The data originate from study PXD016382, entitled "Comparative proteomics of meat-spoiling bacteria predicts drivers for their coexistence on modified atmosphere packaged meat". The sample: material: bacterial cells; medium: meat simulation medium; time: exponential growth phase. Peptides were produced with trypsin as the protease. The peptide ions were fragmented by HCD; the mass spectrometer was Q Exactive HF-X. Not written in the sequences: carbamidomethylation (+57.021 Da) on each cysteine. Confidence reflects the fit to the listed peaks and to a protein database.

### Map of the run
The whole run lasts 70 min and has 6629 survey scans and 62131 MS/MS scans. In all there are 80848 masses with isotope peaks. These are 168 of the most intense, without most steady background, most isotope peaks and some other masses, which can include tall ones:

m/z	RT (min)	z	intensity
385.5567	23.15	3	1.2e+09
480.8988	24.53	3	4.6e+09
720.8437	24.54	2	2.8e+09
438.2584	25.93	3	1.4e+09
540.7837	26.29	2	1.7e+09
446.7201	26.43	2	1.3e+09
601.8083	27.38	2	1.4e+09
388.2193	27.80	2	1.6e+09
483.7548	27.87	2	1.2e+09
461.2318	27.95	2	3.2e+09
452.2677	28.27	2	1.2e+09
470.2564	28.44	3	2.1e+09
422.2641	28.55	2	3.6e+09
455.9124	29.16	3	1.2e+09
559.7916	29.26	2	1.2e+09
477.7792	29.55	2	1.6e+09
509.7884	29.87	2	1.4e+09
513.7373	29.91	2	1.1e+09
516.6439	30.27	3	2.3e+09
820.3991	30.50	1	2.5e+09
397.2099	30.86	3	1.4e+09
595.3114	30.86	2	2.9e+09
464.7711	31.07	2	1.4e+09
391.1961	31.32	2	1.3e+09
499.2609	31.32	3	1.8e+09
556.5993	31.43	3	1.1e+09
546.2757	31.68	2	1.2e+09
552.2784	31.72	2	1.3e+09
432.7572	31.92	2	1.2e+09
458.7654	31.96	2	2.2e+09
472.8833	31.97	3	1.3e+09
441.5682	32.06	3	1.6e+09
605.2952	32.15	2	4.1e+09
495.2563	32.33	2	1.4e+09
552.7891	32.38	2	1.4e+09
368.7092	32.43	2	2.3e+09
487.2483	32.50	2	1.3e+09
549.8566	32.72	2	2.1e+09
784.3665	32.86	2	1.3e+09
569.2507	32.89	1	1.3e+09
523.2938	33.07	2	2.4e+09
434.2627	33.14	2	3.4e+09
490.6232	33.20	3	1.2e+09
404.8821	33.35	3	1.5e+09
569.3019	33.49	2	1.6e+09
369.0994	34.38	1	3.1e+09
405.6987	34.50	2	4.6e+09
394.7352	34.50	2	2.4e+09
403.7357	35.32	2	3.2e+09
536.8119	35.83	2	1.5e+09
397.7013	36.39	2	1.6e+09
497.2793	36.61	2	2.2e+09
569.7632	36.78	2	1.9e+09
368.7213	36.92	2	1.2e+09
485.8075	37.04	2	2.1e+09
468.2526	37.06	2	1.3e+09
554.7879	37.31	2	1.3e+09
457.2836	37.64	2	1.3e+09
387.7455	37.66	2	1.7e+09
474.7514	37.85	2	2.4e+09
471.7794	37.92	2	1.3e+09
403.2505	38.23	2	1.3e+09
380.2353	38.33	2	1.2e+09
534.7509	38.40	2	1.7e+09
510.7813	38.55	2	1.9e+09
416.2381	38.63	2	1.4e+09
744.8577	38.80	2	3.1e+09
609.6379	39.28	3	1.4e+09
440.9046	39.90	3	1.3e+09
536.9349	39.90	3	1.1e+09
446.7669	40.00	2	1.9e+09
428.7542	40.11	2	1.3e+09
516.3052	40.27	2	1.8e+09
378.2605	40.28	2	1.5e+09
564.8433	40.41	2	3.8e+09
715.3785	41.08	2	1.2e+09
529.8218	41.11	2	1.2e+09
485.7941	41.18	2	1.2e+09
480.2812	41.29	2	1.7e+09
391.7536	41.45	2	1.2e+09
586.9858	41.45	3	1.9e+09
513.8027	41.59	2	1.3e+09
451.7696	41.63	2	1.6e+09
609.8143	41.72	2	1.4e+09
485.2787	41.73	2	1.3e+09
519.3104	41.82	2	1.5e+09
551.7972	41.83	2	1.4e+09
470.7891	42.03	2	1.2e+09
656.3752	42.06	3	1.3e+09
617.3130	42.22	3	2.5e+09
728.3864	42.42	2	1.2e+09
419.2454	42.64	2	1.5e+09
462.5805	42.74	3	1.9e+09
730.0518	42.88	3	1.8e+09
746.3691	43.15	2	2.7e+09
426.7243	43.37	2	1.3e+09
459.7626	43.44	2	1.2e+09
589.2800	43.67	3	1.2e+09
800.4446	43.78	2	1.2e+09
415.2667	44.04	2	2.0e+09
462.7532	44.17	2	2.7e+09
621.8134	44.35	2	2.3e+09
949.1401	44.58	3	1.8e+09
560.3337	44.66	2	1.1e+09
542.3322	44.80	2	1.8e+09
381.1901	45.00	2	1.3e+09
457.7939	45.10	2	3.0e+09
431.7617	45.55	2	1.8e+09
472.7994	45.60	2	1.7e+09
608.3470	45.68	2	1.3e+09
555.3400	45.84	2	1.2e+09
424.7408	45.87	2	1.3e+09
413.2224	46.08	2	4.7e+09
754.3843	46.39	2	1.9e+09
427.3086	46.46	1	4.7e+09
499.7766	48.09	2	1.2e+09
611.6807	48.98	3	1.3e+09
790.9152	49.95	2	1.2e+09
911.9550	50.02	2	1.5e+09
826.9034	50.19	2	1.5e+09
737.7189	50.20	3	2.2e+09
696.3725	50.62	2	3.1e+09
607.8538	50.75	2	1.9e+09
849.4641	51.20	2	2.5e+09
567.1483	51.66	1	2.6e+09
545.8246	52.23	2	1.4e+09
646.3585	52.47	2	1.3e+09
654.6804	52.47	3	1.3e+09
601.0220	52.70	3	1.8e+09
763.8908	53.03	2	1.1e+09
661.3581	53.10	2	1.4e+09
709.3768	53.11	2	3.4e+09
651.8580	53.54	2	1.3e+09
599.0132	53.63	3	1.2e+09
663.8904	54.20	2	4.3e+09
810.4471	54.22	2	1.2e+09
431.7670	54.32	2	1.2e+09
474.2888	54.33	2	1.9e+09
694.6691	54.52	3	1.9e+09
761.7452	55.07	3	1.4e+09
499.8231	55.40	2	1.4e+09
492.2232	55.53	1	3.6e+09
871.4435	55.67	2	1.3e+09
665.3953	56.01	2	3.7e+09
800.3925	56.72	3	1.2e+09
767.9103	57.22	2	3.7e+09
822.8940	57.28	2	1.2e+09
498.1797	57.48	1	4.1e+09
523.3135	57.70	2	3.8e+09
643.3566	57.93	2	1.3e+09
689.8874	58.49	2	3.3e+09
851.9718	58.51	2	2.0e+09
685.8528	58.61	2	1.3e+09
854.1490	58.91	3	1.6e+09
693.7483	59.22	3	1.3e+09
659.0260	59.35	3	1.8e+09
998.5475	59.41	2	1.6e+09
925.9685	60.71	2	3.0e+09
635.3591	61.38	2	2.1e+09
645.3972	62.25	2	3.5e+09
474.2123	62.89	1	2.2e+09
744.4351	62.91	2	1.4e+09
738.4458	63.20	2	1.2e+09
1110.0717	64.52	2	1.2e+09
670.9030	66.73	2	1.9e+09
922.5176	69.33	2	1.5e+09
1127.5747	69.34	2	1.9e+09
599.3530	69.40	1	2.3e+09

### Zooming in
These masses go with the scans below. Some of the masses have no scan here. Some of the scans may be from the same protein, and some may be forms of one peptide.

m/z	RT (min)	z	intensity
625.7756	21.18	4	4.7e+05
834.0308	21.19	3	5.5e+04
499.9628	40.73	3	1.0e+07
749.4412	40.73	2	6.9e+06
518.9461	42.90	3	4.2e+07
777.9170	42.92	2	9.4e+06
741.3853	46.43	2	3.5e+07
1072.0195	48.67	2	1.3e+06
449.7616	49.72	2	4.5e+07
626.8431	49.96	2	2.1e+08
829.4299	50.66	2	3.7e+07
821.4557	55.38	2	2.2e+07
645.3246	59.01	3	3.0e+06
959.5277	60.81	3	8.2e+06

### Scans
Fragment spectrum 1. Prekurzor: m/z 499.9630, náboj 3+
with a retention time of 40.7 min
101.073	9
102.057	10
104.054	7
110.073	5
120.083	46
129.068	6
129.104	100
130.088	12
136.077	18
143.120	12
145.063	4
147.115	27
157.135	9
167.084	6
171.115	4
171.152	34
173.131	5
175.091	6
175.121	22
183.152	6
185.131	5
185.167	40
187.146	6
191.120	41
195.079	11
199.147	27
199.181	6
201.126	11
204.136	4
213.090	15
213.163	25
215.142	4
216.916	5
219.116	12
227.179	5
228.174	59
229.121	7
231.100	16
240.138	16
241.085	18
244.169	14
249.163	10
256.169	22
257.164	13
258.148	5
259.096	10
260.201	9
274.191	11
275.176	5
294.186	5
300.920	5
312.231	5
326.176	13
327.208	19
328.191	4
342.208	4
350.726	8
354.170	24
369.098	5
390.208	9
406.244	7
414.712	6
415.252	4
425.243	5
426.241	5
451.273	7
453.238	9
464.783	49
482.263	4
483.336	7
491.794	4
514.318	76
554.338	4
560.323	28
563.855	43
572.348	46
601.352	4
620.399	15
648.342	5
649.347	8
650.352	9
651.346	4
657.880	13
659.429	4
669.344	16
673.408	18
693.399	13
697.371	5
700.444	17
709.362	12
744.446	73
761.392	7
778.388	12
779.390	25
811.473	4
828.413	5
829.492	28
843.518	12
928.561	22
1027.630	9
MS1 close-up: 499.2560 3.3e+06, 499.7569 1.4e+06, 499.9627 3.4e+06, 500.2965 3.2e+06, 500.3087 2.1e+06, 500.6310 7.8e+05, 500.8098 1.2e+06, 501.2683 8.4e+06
Marked peaks: 147.12: y1 +K, 260.20: y2 +L, 572.35: y5 +PSQ, 700.44: y6 +K, 350.73: y6^2+, 829.49: y7 +E, 415.25: y7^2+, 928.56: y8 +V, 464.78: y8^2+, 1027.63: y9 +V, 514.32: y9^2+, 563.86: y10^2+ +V, 620.40: y11^2+ +I, 259.10: b2 +EE, 129.10: y1-H2O, 130.09: y1-NH3, 554.34: y5-H2O, 811.47: y7-H2O, 406.24: y7-H2O^2+, 241.09: b2-H2O, 354.17: b3-H2O, 453.24: b4-H2O, 102.06: a1, 231.10: a2, 312.23: int(IVV), 328.19: int(VVE), 342.21: int(EIV), 426.24: int(PSQL), 101.07: immonium Q
Assignment: EEIVVVEKPSQLK, very strong

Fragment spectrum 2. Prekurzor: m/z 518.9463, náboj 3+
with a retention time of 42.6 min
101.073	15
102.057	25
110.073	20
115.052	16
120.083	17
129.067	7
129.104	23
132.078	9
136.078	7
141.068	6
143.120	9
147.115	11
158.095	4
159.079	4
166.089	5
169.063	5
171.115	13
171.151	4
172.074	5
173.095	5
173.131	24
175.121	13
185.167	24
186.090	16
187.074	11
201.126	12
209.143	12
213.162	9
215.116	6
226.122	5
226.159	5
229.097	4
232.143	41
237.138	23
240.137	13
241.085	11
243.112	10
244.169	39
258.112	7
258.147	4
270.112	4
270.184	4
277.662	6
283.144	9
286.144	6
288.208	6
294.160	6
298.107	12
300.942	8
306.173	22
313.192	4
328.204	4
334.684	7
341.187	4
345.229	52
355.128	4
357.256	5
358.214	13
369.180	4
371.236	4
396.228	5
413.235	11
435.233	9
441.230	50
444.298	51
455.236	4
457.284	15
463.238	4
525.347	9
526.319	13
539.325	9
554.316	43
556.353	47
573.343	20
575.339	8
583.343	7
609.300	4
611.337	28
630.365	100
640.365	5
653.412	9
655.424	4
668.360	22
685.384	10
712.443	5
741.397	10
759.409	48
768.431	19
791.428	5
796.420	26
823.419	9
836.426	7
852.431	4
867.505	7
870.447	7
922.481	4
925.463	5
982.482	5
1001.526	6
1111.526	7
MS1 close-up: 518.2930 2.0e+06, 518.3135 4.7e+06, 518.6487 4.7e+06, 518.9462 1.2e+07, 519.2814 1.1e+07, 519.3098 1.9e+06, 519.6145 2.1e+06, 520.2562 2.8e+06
Marked peaks: 175.12: y1 +R, 232.14: y2 +G, 345.23: y3 +I, 444.30: y4 +V, 573.34: y5 +E, 630.37: y6 +G, 759.41: y7 +E, 237.14: b2 +HV, 294.16: b3 +G, 441.23: b4 +F, 554.32: b5 +I, 277.66: b5^2+, 611.34: b6 +G, 306.17: b6^2+, 668.36: b7 +G, 334.68: b7^2+, 796.42: b8 +Q, 925.46: b9 +E, 463.24: b9^2+, 982.48: b10 +G, 1111.53: b11 +E, 158.10: y1-NH3, 215.12: y2-NH3, 328.20: y3-NH3, 741.40: y7-H2O, 870.45: y8-NH3, 435.23: y8-H2O^2+, 209.14: a2, 413.24: a4, 526.32: a5, 583.34: a6, 640.37: a7, 115.05: int(GG), 159.08: int(EG-CO), 169.06: int(EG-H2O), 185.17: int(VI-CO), 186.09: int(GQ), 187.07: int(EG), 213.16: int(VI), 243.11: int(GGQ), 258.11: int(QE), 286.14: int(GEV), 101.07: immonium Q, 102.06: immonium E, 110.07: immonium H, 120.08: immonium F
Assignment: HVGFIGGQEGEVIGR, very strong
Probably mixed in: GLVDGAPAPIK (2+), giving 147.12: y1, 171.12: b2, 270.18: b3, 357.26: y3, 525.35: y5, 768.43: y8, 867.51: y9

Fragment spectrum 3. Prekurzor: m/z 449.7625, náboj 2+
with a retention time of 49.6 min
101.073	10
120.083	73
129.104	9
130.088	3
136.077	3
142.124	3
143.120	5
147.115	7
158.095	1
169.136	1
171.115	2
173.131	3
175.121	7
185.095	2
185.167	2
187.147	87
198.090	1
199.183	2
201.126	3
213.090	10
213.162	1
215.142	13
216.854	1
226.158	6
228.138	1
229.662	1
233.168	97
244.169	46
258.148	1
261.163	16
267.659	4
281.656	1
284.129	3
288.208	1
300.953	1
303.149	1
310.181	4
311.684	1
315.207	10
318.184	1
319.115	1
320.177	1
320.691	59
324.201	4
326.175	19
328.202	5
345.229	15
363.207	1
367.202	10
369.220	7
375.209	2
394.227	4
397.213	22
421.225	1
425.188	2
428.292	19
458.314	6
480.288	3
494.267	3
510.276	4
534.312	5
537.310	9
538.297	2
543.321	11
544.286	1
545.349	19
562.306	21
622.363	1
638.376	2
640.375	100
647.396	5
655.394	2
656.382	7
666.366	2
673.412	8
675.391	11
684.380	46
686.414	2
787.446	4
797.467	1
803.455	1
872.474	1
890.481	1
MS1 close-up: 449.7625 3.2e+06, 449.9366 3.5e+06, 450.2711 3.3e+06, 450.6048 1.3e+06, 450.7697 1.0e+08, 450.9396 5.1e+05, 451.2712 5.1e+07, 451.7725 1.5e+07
Marked peaks: 147.12: y1 +K, 310.18: y2 +Y, 367.20: y3 +G, 480.29: y4 +I, 537.31: y5 +G, 684.38: y6 +F, 797.47: y7 +I, 215.14: b2 +TI, 129.10: y1-H2O, 130.09: y1-NH3, 187.15: a2, 228.14: int(GIG), 318.18: int(IFG), 375.21: int(FGIG), 120.08: immonium F, 136.08: immonium Y
Assignment: TIFGIGYK, very strong

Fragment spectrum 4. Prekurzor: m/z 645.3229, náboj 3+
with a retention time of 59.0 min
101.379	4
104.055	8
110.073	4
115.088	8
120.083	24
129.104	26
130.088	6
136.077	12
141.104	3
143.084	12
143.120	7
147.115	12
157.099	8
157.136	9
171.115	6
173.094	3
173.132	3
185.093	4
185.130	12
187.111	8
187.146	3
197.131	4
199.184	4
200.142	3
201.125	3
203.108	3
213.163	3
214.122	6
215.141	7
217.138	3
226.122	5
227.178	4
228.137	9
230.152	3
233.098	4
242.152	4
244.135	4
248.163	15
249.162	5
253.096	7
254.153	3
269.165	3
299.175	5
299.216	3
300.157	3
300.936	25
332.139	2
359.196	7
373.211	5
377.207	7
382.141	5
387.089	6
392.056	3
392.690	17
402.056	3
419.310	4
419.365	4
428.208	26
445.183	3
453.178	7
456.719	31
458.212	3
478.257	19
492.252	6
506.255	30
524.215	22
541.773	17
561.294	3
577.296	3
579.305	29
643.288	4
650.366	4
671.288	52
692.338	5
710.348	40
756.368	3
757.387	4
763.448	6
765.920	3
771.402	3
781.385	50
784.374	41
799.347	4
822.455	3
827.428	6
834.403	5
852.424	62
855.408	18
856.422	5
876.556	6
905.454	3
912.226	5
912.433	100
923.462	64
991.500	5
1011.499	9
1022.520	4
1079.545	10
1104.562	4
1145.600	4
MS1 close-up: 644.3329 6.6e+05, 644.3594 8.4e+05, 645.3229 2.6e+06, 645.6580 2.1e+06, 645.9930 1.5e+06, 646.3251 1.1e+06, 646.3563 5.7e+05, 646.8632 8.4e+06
Marked peaks: 147.12: y1 +K, 248.16: y2 +T, 377.21: y3 +E, 478.26: y4 +T, 579.31: y5 +T, 710.35: y6 +M, 781.39: y7 +A, 852.42: y8 +A, 923.46: y9 +A, 1079.55: y11 +GV, 253.10: b2 +DH, 382.14: b3 +E, 453.18: b4 +A, 524.22: b5 +A, 671.29: b6 +F, 784.37: b7 +L, 392.69: b7^2+, 855.41: b8 +A, 428.21: b8^2+, 912.43: b9 +G, 456.72: b9^2+, 1011.50: b10 +V, 506.26: b10^2+, 541.77: b11^2+ +A, 577.30: b12^2+ +A, 129.10: y1-H2O, 130.09: y1-NH3, 230.15: y2-H2O, 359.20: y3-H2O, 561.29: y5-H2O, 692.34: y6-H2O, 905.45: y9-H2O, 643.29: a6, 115.09: int(AA-CO), 143.08: int(AA), 143.12: int(VA-CO), 157.10: int(GV), 157.14: int(LA-CO), 171.12: int(VA), 185.13: int(LA), 214.12: int(AAA), 228.14: int(AGV), 233.10: int(MT), 242.15: int(LAG), 299.18: int(AGVA), 104.06: immonium M, 110.07: immonium H, 120.08: immonium F
Assignment: DHEAAFLAGVAAAMTTETK, very strong

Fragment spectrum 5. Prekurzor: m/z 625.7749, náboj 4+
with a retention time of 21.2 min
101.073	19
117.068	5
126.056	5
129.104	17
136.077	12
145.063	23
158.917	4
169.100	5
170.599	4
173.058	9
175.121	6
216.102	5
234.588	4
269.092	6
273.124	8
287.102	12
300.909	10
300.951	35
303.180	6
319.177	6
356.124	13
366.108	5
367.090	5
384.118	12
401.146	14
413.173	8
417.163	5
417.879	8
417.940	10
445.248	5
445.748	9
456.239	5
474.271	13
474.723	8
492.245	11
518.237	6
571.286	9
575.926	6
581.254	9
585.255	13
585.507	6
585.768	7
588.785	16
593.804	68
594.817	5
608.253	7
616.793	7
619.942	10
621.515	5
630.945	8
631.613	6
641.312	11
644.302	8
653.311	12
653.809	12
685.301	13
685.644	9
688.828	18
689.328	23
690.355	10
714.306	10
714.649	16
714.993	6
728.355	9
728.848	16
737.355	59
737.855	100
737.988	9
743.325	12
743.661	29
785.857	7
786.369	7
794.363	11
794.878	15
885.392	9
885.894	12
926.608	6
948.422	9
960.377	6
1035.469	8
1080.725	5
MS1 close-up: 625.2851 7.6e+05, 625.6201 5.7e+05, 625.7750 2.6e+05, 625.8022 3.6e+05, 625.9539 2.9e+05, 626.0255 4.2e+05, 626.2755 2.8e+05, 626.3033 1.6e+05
Marked peaks: 175.12: y1 +R, 319.18: y3 +GS, 456.24: y4 +H, 641.31: y6 +GQ, 948.42: y9 +SGY, 474.72: y9^2+, 1035.47: y10 +S, 518.24: y10^2+, 630.95: y19^3+, 685.30: y20^3+ +Y, 714.31: y21^3+ +S, 743.33: y22^3+ +S, 145.06: b2 +SG, 273.12: b3 +Q, 786.37: y7-H2O, 117.07: a2, 621.52: precursor-NH3^4+, 101.07: immonium Q, 136.08: immonium Y, 743.66: y22^3+ isotope
Assignment: SGQSSYGQHSSGSSQSSGYGQHGSR, strong

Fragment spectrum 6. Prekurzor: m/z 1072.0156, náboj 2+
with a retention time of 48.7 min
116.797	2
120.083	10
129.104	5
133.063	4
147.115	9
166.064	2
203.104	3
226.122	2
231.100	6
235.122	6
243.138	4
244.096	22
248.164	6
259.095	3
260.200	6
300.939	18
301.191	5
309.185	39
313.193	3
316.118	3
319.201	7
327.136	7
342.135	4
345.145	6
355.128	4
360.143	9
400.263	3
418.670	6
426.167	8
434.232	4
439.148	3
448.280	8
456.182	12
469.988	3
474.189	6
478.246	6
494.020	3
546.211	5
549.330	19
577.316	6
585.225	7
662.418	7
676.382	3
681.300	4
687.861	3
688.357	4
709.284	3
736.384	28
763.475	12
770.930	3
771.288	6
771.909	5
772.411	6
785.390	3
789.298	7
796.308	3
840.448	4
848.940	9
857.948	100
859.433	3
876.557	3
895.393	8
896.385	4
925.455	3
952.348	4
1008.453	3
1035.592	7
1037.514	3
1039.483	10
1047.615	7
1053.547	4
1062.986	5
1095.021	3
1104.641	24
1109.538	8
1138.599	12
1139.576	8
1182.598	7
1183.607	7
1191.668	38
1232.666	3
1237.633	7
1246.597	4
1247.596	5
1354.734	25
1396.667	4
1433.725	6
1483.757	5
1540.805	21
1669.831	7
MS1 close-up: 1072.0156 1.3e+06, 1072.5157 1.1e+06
Marked peaks: 147.12: y1 +K, 260.20: y2 +L, 448.28: y4 +ST, 549.33: y5 +T, 662.42: y6 +L, 876.56: y8 +LT, 1047.62: y10 +GN, 1104.64: y11 +G, 1191.67: y12 +S, 1354.73: y13 +Y, 1540.81: y15 +GE, 1669.83: y16 +E, 244.10: b2 +DQ, 345.15: b3 +T, 474.19: b4 +E, 789.30: b7 +EGE, 129.10: y1-H2O, 327.14: b3-H2O, 456.18: b4-H2O, 585.23: b5-H2O, 771.29: b7-H2O, 316.12: int(EEG), 342.14: int(TEE-H2O), 360.14: int(TEE)
Assignment: DQTEEGEYSGGNLTLTSTLK, strong

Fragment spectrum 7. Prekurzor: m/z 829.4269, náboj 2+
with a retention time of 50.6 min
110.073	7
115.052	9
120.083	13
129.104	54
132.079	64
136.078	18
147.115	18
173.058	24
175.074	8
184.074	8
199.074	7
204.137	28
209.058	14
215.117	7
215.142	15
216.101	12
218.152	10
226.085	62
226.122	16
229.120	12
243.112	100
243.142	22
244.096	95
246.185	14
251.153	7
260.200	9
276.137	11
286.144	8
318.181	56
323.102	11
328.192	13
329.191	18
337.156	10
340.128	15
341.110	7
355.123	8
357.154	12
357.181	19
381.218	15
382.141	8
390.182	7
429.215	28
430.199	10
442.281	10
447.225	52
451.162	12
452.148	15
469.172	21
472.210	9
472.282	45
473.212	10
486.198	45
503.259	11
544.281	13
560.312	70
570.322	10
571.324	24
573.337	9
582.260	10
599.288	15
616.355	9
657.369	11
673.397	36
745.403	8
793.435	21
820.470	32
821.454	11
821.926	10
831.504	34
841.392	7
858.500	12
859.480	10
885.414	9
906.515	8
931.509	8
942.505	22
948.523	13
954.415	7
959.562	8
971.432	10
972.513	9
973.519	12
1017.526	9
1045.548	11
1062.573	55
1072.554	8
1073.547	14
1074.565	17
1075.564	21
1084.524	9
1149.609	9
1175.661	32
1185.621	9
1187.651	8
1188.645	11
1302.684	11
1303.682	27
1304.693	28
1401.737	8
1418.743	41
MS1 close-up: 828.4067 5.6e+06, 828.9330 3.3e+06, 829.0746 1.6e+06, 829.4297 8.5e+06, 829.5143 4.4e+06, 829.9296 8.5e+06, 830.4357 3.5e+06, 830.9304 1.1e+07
Marked peaks: 147.12: y1 +K, 246.19: y2 +V, 472.28: y4 +PE, 573.34: y5 +T, 972.51: y9, 173.06: b2 +DG, 244.10: b3 +A, 357.18: b4 +I, 472.21: b5 +D, 129.10: y1-H2O, 226.09: b3-H2O, 216.10: a3
Assignment: DGAIDLTDGNLTPEVK, very strong

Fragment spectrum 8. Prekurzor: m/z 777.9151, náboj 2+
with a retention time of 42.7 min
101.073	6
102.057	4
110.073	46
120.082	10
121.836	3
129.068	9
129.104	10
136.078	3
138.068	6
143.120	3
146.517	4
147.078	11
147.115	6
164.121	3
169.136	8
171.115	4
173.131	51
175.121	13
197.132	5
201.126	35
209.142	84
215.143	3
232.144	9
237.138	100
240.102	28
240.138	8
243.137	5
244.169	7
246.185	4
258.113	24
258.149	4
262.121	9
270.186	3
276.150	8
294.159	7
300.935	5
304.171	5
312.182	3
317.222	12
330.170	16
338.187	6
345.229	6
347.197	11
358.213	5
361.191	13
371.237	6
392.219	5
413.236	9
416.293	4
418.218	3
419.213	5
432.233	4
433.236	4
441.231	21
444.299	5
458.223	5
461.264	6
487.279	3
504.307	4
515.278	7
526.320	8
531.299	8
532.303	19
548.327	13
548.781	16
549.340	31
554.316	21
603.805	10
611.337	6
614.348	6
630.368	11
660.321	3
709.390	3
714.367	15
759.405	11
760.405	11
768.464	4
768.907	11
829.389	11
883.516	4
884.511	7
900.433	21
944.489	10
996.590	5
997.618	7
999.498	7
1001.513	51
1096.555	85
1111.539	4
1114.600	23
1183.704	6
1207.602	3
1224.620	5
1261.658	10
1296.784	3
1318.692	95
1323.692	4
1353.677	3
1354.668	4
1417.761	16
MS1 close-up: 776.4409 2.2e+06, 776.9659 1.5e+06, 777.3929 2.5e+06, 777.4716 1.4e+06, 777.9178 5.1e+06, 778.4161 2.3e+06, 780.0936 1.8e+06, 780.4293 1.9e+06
The same neutral mass as scan 2, at another charge and at about the same time. The peaks in common include that scan's b6, b11, y1, y2, y3, y4, y6 and y7.
Marked peaks: 175.12: y1 +R, 232.14: y2 +G, 345.23: y3 +I, 444.30: y4 +V, 630.37: y6 +GE, 759.41: y7 +E, 944.49: y9 +GQ, 1001.51: y10 +G, 1114.60: y11 +I, 1318.69: y13 +GF, 1417.76: y14 +V, 709.39: y14^2+, 237.14: b2 +HV, 294.16: b3 +G, 441.23: b4 +F, 554.32: b5 +I, 611.34: b6 +G, 1111.54: b11, 1323.69: b13 +VI, 276.15: b3-H2O, 209.14: a2, 413.24: a4, 526.32: a5, 768.91: precursor-H2O^2+, 143.12: int(IG-CO), 171.12: int(IG), 240.10: int(QE-H2O), 258.11: int(QE), 270.19: int(VIG), 304.17: int(VGF), 101.07: immonium Q, 102.06: immonium E, 110.07: immonium H, 120.08: immonium F
Assignment: HVGFIGGQEGEVIGR, very strong

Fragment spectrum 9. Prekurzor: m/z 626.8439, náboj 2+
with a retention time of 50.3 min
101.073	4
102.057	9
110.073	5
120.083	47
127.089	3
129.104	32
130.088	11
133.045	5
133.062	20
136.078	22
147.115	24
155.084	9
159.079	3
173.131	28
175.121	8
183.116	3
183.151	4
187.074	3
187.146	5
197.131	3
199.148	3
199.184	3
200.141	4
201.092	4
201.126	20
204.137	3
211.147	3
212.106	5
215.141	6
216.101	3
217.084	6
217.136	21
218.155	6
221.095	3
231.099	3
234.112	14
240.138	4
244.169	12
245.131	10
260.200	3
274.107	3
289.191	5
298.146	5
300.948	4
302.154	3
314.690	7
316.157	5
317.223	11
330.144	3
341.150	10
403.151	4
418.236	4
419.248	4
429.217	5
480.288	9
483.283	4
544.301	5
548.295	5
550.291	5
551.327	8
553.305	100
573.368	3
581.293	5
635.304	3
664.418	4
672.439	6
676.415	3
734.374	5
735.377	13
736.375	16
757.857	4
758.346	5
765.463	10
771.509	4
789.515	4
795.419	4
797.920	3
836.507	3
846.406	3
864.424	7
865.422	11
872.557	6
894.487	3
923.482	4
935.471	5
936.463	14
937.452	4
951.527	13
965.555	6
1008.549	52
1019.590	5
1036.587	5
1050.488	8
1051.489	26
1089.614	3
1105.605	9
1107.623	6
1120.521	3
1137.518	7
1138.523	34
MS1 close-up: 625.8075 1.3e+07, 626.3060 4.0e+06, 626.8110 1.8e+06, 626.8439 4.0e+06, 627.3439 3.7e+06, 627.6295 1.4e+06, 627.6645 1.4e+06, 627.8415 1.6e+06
Marked peaks: 147.12: y1 +K, 260.20: y2 +L, 317.22: y3 +G, 480.29: y4 +Y, 551.33: y5 +A, 664.42: y6 +L, 765.46: y7 +T, 951.53: y9 +GE, 1008.55: y10 +G, 1105.61: y11 +P, 553.31: y11^2+, 245.13: b2 +FP, 302.15: b3 +G, 936.46: b9, 129.10: y1-H2O, 130.09: y1-NH3, 544.30: y11-H2O^2+, 217.14: a2, 127.09: int(PG-CO), 155.08: int(PG), 159.08: int(GE-CO), 187.07: int(GE), 187.15: int(TL-CO), 197.13: int(TL-H2O), 212.11: int(PGG), 215.14: int(TL), 221.10: int(YG), 231.10: int(ET), 341.15: int(PGGE), 102.06: immonium E, 120.08: immonium F, 136.08: immonium Y
Assignment: FPGGETLAYGLK, very strong
Probably mixed in: ISDAEWEIMR (2+), giving 175.12: y1, 201.13: b2, 316.16: b3, 419.25: y3, 548.30: y4, 734.37: y5

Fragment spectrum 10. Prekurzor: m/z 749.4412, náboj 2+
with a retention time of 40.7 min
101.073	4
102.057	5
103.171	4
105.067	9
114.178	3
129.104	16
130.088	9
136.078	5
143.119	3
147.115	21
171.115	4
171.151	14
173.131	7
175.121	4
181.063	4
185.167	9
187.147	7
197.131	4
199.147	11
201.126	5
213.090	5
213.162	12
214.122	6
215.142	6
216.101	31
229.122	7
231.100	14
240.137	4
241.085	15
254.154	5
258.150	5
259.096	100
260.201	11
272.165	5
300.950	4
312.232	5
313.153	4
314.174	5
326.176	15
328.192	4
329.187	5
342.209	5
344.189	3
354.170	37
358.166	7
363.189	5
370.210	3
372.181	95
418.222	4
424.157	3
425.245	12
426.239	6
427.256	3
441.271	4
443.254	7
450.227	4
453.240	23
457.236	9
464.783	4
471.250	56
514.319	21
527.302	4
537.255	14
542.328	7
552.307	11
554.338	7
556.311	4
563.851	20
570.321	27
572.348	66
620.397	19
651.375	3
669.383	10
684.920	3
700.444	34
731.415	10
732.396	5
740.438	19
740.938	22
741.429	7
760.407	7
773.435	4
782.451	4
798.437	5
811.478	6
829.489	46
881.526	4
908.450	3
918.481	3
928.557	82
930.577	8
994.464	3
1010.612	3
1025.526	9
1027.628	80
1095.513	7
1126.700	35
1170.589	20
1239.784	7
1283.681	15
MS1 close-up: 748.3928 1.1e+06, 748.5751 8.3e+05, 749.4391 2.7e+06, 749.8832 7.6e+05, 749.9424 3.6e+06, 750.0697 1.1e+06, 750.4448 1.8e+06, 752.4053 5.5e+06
Same neutral mass as scan 1, at another charge and at about the same time. Shared peaks include that scan's y6, y7, y8, y8^2+, y9, y9^2+, y10^2+ and y11^2+.
Marked peaks: 147.12: y1 +K, 260.20: y2 +L, 572.35: y5 +PSQ, 700.44: y6 +K, 829.49: y7 +E, 928.56: y8 +V, 464.78: y8^2+, 1027.63: y9 +V, 514.32: y9^2+, 1126.70: y10 +V, 563.85: y10^2+, 1239.78: y11 +I, 620.40: y11^2+, 684.92: y12^2+ +E, 259.10: b2 +EE, 372.18: b3 +I, 471.25: b4 +V, 570.32: b5 +V, 798.44: b7 +VE, 129.10: y1-H2O, 130.09: y1-NH3, 554.34: y5-H2O, 342.21: y6-NH3^2+, 811.48: y7-H2O, 241.09: b2-H2O, 354.17: b3-H2O, 453.24: b4-H2O, 552.31: b5-H2O, 651.38: b6-H2O, 102.06: a1, 231.10: a2, 344.19: a3, 443.25: a4, 542.33: a5, 740.44: precursor-H2O^2+, 171.15: int(VV-CO), 185.17: int(IV-CO), 199.15: int(VV), 201.13: int(VE-CO), 213.16: int(IV), 216.10: int(SQ), 229.12: int(VE), 240.14: int(EK-H2O), 258.15: int(EK), 312.23: int(IVV), 313.15: int(PSQ), 328.19: int(VVE), 329.19: int(SQL), 426.24: int(PSQL), 101.07: immonium Q, 740.94: precursor-H2O^2+ isotope
Assignment: EEIVVVEKPSQLK, very strong

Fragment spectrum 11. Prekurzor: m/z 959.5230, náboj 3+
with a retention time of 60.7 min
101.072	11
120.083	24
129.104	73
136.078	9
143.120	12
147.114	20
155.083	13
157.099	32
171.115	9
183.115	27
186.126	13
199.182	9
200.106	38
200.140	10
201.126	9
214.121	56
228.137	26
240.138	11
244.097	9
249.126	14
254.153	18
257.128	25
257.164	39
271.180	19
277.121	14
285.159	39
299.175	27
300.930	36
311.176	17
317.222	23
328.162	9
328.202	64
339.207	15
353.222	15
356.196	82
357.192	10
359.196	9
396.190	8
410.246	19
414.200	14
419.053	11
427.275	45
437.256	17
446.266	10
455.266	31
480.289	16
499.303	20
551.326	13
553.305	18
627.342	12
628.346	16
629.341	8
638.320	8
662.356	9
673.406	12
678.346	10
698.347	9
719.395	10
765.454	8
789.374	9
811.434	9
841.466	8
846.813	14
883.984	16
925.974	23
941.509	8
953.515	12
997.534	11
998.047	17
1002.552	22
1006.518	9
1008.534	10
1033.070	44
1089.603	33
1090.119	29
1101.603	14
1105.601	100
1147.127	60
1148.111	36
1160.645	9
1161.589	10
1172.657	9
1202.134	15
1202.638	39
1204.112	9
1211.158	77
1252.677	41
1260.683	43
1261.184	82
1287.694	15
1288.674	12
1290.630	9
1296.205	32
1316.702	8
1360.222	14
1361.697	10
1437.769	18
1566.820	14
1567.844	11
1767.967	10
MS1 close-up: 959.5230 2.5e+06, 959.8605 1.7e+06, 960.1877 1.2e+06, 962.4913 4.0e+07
Marked peaks: 147.11: y1 +K, 317.22: y3 +GL, 480.29: y4 +Y, 551.33: y5 +A, 765.45: y7 +TL, 1008.53: y10 +GGE, 1105.60: y11 +P, 553.31: y11^2+, 1252.68: y12 +F, 1437.77: y14 +GK, 719.40: y14^2+, 1566.82: y15 +E, 883.98: y17^2+ +SI, 997.53: y19^2+ +NL, 1033.07: y20^2+ +A, 1089.60: y21^2+ +I, 1147.13: y22^2+ +D, 1211.16: y23^2+ +Q, 1260.68: y24^2+ +V, 1296.21: y25^2+ +A, 1360.22: y27^2+ +GA, 157.10: b2 +GV, 214.12: b3 +G, 285.16: b4 +A, 356.20: b5 +A, 455.27: b6 +V, 698.35: b8 +QD, 811.43: b9 +I, 1202.13: y23-H2O^2+, 1202.64: y23-NH3^2+, 1287.69: y25-NH3^2+, 437.26: b6-H2O, 925.97: b19-NH3^2+, 129.10: a2, 186.13: a3, 257.16: a4, 328.20: a5, 427.28: a6, 953.52: precursor-NH3^3+, 143.12: int(AV-CO), 155.08: int(PG), 171.12: int(AV), 183.12: int(LS-H2O), 200.11: int(GAA), 200.14: int(VQ-CO), 201.13: int(LS), 228.14: int(VQ), 244.10: int(QD), 299.18: int(AVQ), 414.20: int(AVQD), 101.07: immonium Q, 120.08: immonium F, 136.08: immonium Y, 1261.18: y24^2+ isotope
Assignment: GVGAAVQDIANLSIEGKFPGGETLAYGLK at M+1, very strong

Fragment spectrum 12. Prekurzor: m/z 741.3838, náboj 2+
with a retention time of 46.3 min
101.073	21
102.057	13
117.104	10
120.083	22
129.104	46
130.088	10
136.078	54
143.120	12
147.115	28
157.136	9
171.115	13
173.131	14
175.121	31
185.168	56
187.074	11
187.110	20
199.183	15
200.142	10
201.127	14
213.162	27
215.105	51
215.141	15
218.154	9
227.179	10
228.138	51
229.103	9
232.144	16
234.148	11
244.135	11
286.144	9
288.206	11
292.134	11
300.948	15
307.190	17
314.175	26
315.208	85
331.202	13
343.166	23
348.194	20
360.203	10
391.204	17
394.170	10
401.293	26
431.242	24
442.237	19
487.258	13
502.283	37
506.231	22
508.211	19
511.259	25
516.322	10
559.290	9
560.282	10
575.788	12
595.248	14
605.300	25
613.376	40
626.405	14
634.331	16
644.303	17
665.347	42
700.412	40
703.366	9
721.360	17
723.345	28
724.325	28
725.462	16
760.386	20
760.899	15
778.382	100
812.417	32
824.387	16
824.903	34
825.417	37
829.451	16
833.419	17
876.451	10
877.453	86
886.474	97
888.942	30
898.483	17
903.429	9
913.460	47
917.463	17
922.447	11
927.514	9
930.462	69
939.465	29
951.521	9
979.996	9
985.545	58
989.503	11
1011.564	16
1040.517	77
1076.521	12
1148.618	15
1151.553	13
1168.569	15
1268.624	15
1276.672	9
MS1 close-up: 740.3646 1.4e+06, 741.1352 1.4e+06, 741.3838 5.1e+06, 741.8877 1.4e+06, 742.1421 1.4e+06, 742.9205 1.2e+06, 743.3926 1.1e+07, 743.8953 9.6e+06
Marked peaks: 147.12: y1 +K, 218.15: y2 +A, 315.21: y3 +P, 487.26: y5 +GD, 634.33: y6 +F, 721.36: y7 +S, 778.38: y8 +G, 877.45: y9 +V, 1040.52: y10 +Y, 1168.57: y11 +Q, 215.11: b2 +VD, 314.18: b3 +V, 442.24: b4 +Q, 605.30: b5 +Y, 129.10: y1-H2O, 130.09: y1-NH3, 200.14: y2-H2O, 201.13: y2-NH3, 1151.55: y11-NH3, 575.79: y11-H2O^2+, 187.11: a2, 244.14: int(VGS), 292.13: int(GSF), 343.17: int(DVQ), 391.20: int(VQY), 506.23: int(DVQY), 101.07: immonium Q, 120.08: immonium F, 136.08: immonium Y
Assignment: VDVQYVGSFGDPAK, strong

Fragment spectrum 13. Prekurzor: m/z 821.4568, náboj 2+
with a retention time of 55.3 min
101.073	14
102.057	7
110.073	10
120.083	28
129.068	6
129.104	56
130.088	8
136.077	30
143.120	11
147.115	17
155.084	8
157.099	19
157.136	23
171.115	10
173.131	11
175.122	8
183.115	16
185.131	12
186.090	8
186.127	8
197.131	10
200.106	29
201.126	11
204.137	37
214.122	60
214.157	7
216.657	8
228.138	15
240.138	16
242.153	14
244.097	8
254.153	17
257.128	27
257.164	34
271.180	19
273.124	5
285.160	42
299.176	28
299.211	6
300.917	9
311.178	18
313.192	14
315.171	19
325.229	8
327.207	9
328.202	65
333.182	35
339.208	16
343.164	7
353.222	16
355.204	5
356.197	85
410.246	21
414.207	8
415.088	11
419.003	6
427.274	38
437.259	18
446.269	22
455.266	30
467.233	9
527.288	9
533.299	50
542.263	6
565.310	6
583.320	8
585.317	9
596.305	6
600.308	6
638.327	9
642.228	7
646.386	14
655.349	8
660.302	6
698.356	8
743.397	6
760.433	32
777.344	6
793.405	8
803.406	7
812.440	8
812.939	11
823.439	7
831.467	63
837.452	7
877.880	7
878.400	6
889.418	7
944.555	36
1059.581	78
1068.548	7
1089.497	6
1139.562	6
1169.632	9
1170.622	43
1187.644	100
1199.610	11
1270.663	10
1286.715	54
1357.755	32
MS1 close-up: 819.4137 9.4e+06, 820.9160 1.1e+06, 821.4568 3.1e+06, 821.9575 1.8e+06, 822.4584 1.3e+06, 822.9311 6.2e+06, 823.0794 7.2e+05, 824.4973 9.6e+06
Marked peaks: 147.12: y1 +K, 204.14: y2 +G, 333.18: y3 +E, 446.27: y4 +I, 533.30: y5 +S, 646.39: y6 +L, 760.43: y7 +N, 831.47: y8 +A, 944.56: y9 +I, 1059.58: y10 +D, 1187.64: y11 +Q, 1286.72: y12 +V, 1357.76: y13 +A, 157.10: b2 +GV, 214.12: b3 +G, 285.16: b4 +A, 356.20: b5 +A, 455.27: b6 +V, 698.36: b8 +QD, 130.09: y1-NH3, 315.17: y3-H2O, 1169.63: y11-H2O, 1170.62: y11-NH3, 585.32: y11-H2O^2+, 437.26: b6-H2O, 129.10: a2, 186.13: a3, 257.16: a4, 328.20: a5, 427.27: a6, 812.94: precursor-NH3^2+, 129.07: int(GA), 143.12: int(AV-CO), 157.14: int(IA-CO), 171.12: int(AV), 173.13: int(LS-CO), 183.12: int(LS-H2O), 185.13: int(IA), 186.09: int(AN), 200.11: int(GAA), 201.13: int(LS), 228.14: int(VQ), 242.15: int(AAV), 244.10: int(QD), 299.18: int(AVQ), 343.16: int(VQD), 414.21: int(AVQD), 101.07: immonium Q, 102.06: immonium E
Assignment: GVGAAVQDIANLSIEGK, very strong

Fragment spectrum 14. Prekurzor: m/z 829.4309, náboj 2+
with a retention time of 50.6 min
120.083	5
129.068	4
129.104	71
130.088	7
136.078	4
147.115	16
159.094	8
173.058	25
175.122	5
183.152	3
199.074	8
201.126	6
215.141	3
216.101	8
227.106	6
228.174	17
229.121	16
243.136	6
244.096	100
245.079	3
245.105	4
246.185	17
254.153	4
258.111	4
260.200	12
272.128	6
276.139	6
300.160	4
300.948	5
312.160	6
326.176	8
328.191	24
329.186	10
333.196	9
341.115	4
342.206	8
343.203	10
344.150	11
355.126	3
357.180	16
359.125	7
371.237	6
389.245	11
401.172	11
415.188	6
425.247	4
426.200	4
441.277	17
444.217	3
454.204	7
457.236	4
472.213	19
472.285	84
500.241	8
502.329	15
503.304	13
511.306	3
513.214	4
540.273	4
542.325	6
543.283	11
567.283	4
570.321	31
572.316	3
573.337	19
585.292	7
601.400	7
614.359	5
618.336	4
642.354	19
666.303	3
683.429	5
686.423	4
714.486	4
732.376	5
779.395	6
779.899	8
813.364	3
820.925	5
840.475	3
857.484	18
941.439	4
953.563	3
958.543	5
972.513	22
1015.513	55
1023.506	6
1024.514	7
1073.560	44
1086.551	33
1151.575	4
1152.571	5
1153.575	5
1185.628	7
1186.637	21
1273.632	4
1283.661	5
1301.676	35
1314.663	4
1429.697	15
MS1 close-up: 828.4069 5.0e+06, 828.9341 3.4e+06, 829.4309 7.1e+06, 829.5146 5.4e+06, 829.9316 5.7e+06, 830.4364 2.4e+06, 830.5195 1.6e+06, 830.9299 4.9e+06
The same precursor as scan 7 and at about the same time. Shared peaks include scan 7's b3, b4, b5, y1, y2, y4, y5 and y9.
Marked peaks: 147.12: y1 +K, 246.19: y2 +V, 472.29: y4 +PE, 573.34: y5 +T, 686.42: y6 +L, 857.48: y8 +GN, 972.51: y9 +D, 1073.56: y10 +T, 1186.64: y11 +L, 1301.68: y12 +D, 173.06: b2 +DG, 244.10: b3 +A, 357.18: b4 +I, 472.21: b5 +D, 585.29: b6 +L, 129.10: y1-H2O, 130.09: y1-NH3, 228.17: y2-H2O, 1283.66: y12-H2O, 454.20: b5-H2O, 567.28: b6-H2O, 216.10: a3, 329.19: a4, 444.22: a5, 300.16: int(AID), 326.18: int(PEV), 342.21: int(IDL)
Assignment: DGAIDLTDGNLTPEVK, very strong

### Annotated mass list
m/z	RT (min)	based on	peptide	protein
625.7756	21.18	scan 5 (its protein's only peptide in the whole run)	SGQSSYGQHSSGSSQSSGYGQHGSR	FLG2 of Homo sapiens, a contaminant (rests on one peptide)
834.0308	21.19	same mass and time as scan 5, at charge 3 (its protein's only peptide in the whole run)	SGQSSYGQHSSGSSQSSGYGQHGSR	FLG2 of Homo sapiens, a contaminant (rests on one peptide)
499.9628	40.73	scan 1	EEIVVVEKPSQLK	BMP family protein (A0AAW9JQV6)
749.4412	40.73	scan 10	EEIVVVEKPSQLK	BMP family protein (A0AAW9JQV6)
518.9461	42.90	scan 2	HVGFIGGQEGEVIGR	BMP family protein (A0AAW9JQV6)
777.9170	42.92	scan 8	HVGFIGGQEGEVIGR	BMP family protein (A0AAW9JQV6)
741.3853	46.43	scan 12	VDVQYVGSFGDPAK	BMP family protein (A0AAW9JQV6)
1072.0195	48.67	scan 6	DQTEEGEYSGGNLTLTSTLK	BMP family protein (A0AAW9JQV6)
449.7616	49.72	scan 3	TIFGIGYK	BMP family protein (A0AAW9JQV6)
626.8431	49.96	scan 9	FPGGETLAYGLK	BMP family protein (A0AAW9JQV6)
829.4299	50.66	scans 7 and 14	DGAIDLTDGNLTPEVK	BMP family protein (A0AAW9JQV6)
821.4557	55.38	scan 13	GVGAAVQDIANLSIEGK	BMP family protein (A0AAW9JQV6)
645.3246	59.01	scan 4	DHEAAFLAGVAAAMTTETK	BMP family protein (A0AAW9JQV6)
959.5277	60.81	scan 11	GVGAAVQDIANLSIEGKFPGGETLAYGLK at M+1	BMP family protein (A0AAW9JQV6)

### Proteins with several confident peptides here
- Scans 1, 2, 3, 4, 6, 7, 8, 9, 10, 11, 12, 13 and 14: 10 peptides of BMP family protein (RAK27_09345, A0AAW9JQV6). These scans cover residues 106-113, 150-183, 201-214, 265-329 and 342-354 of its 354 residues.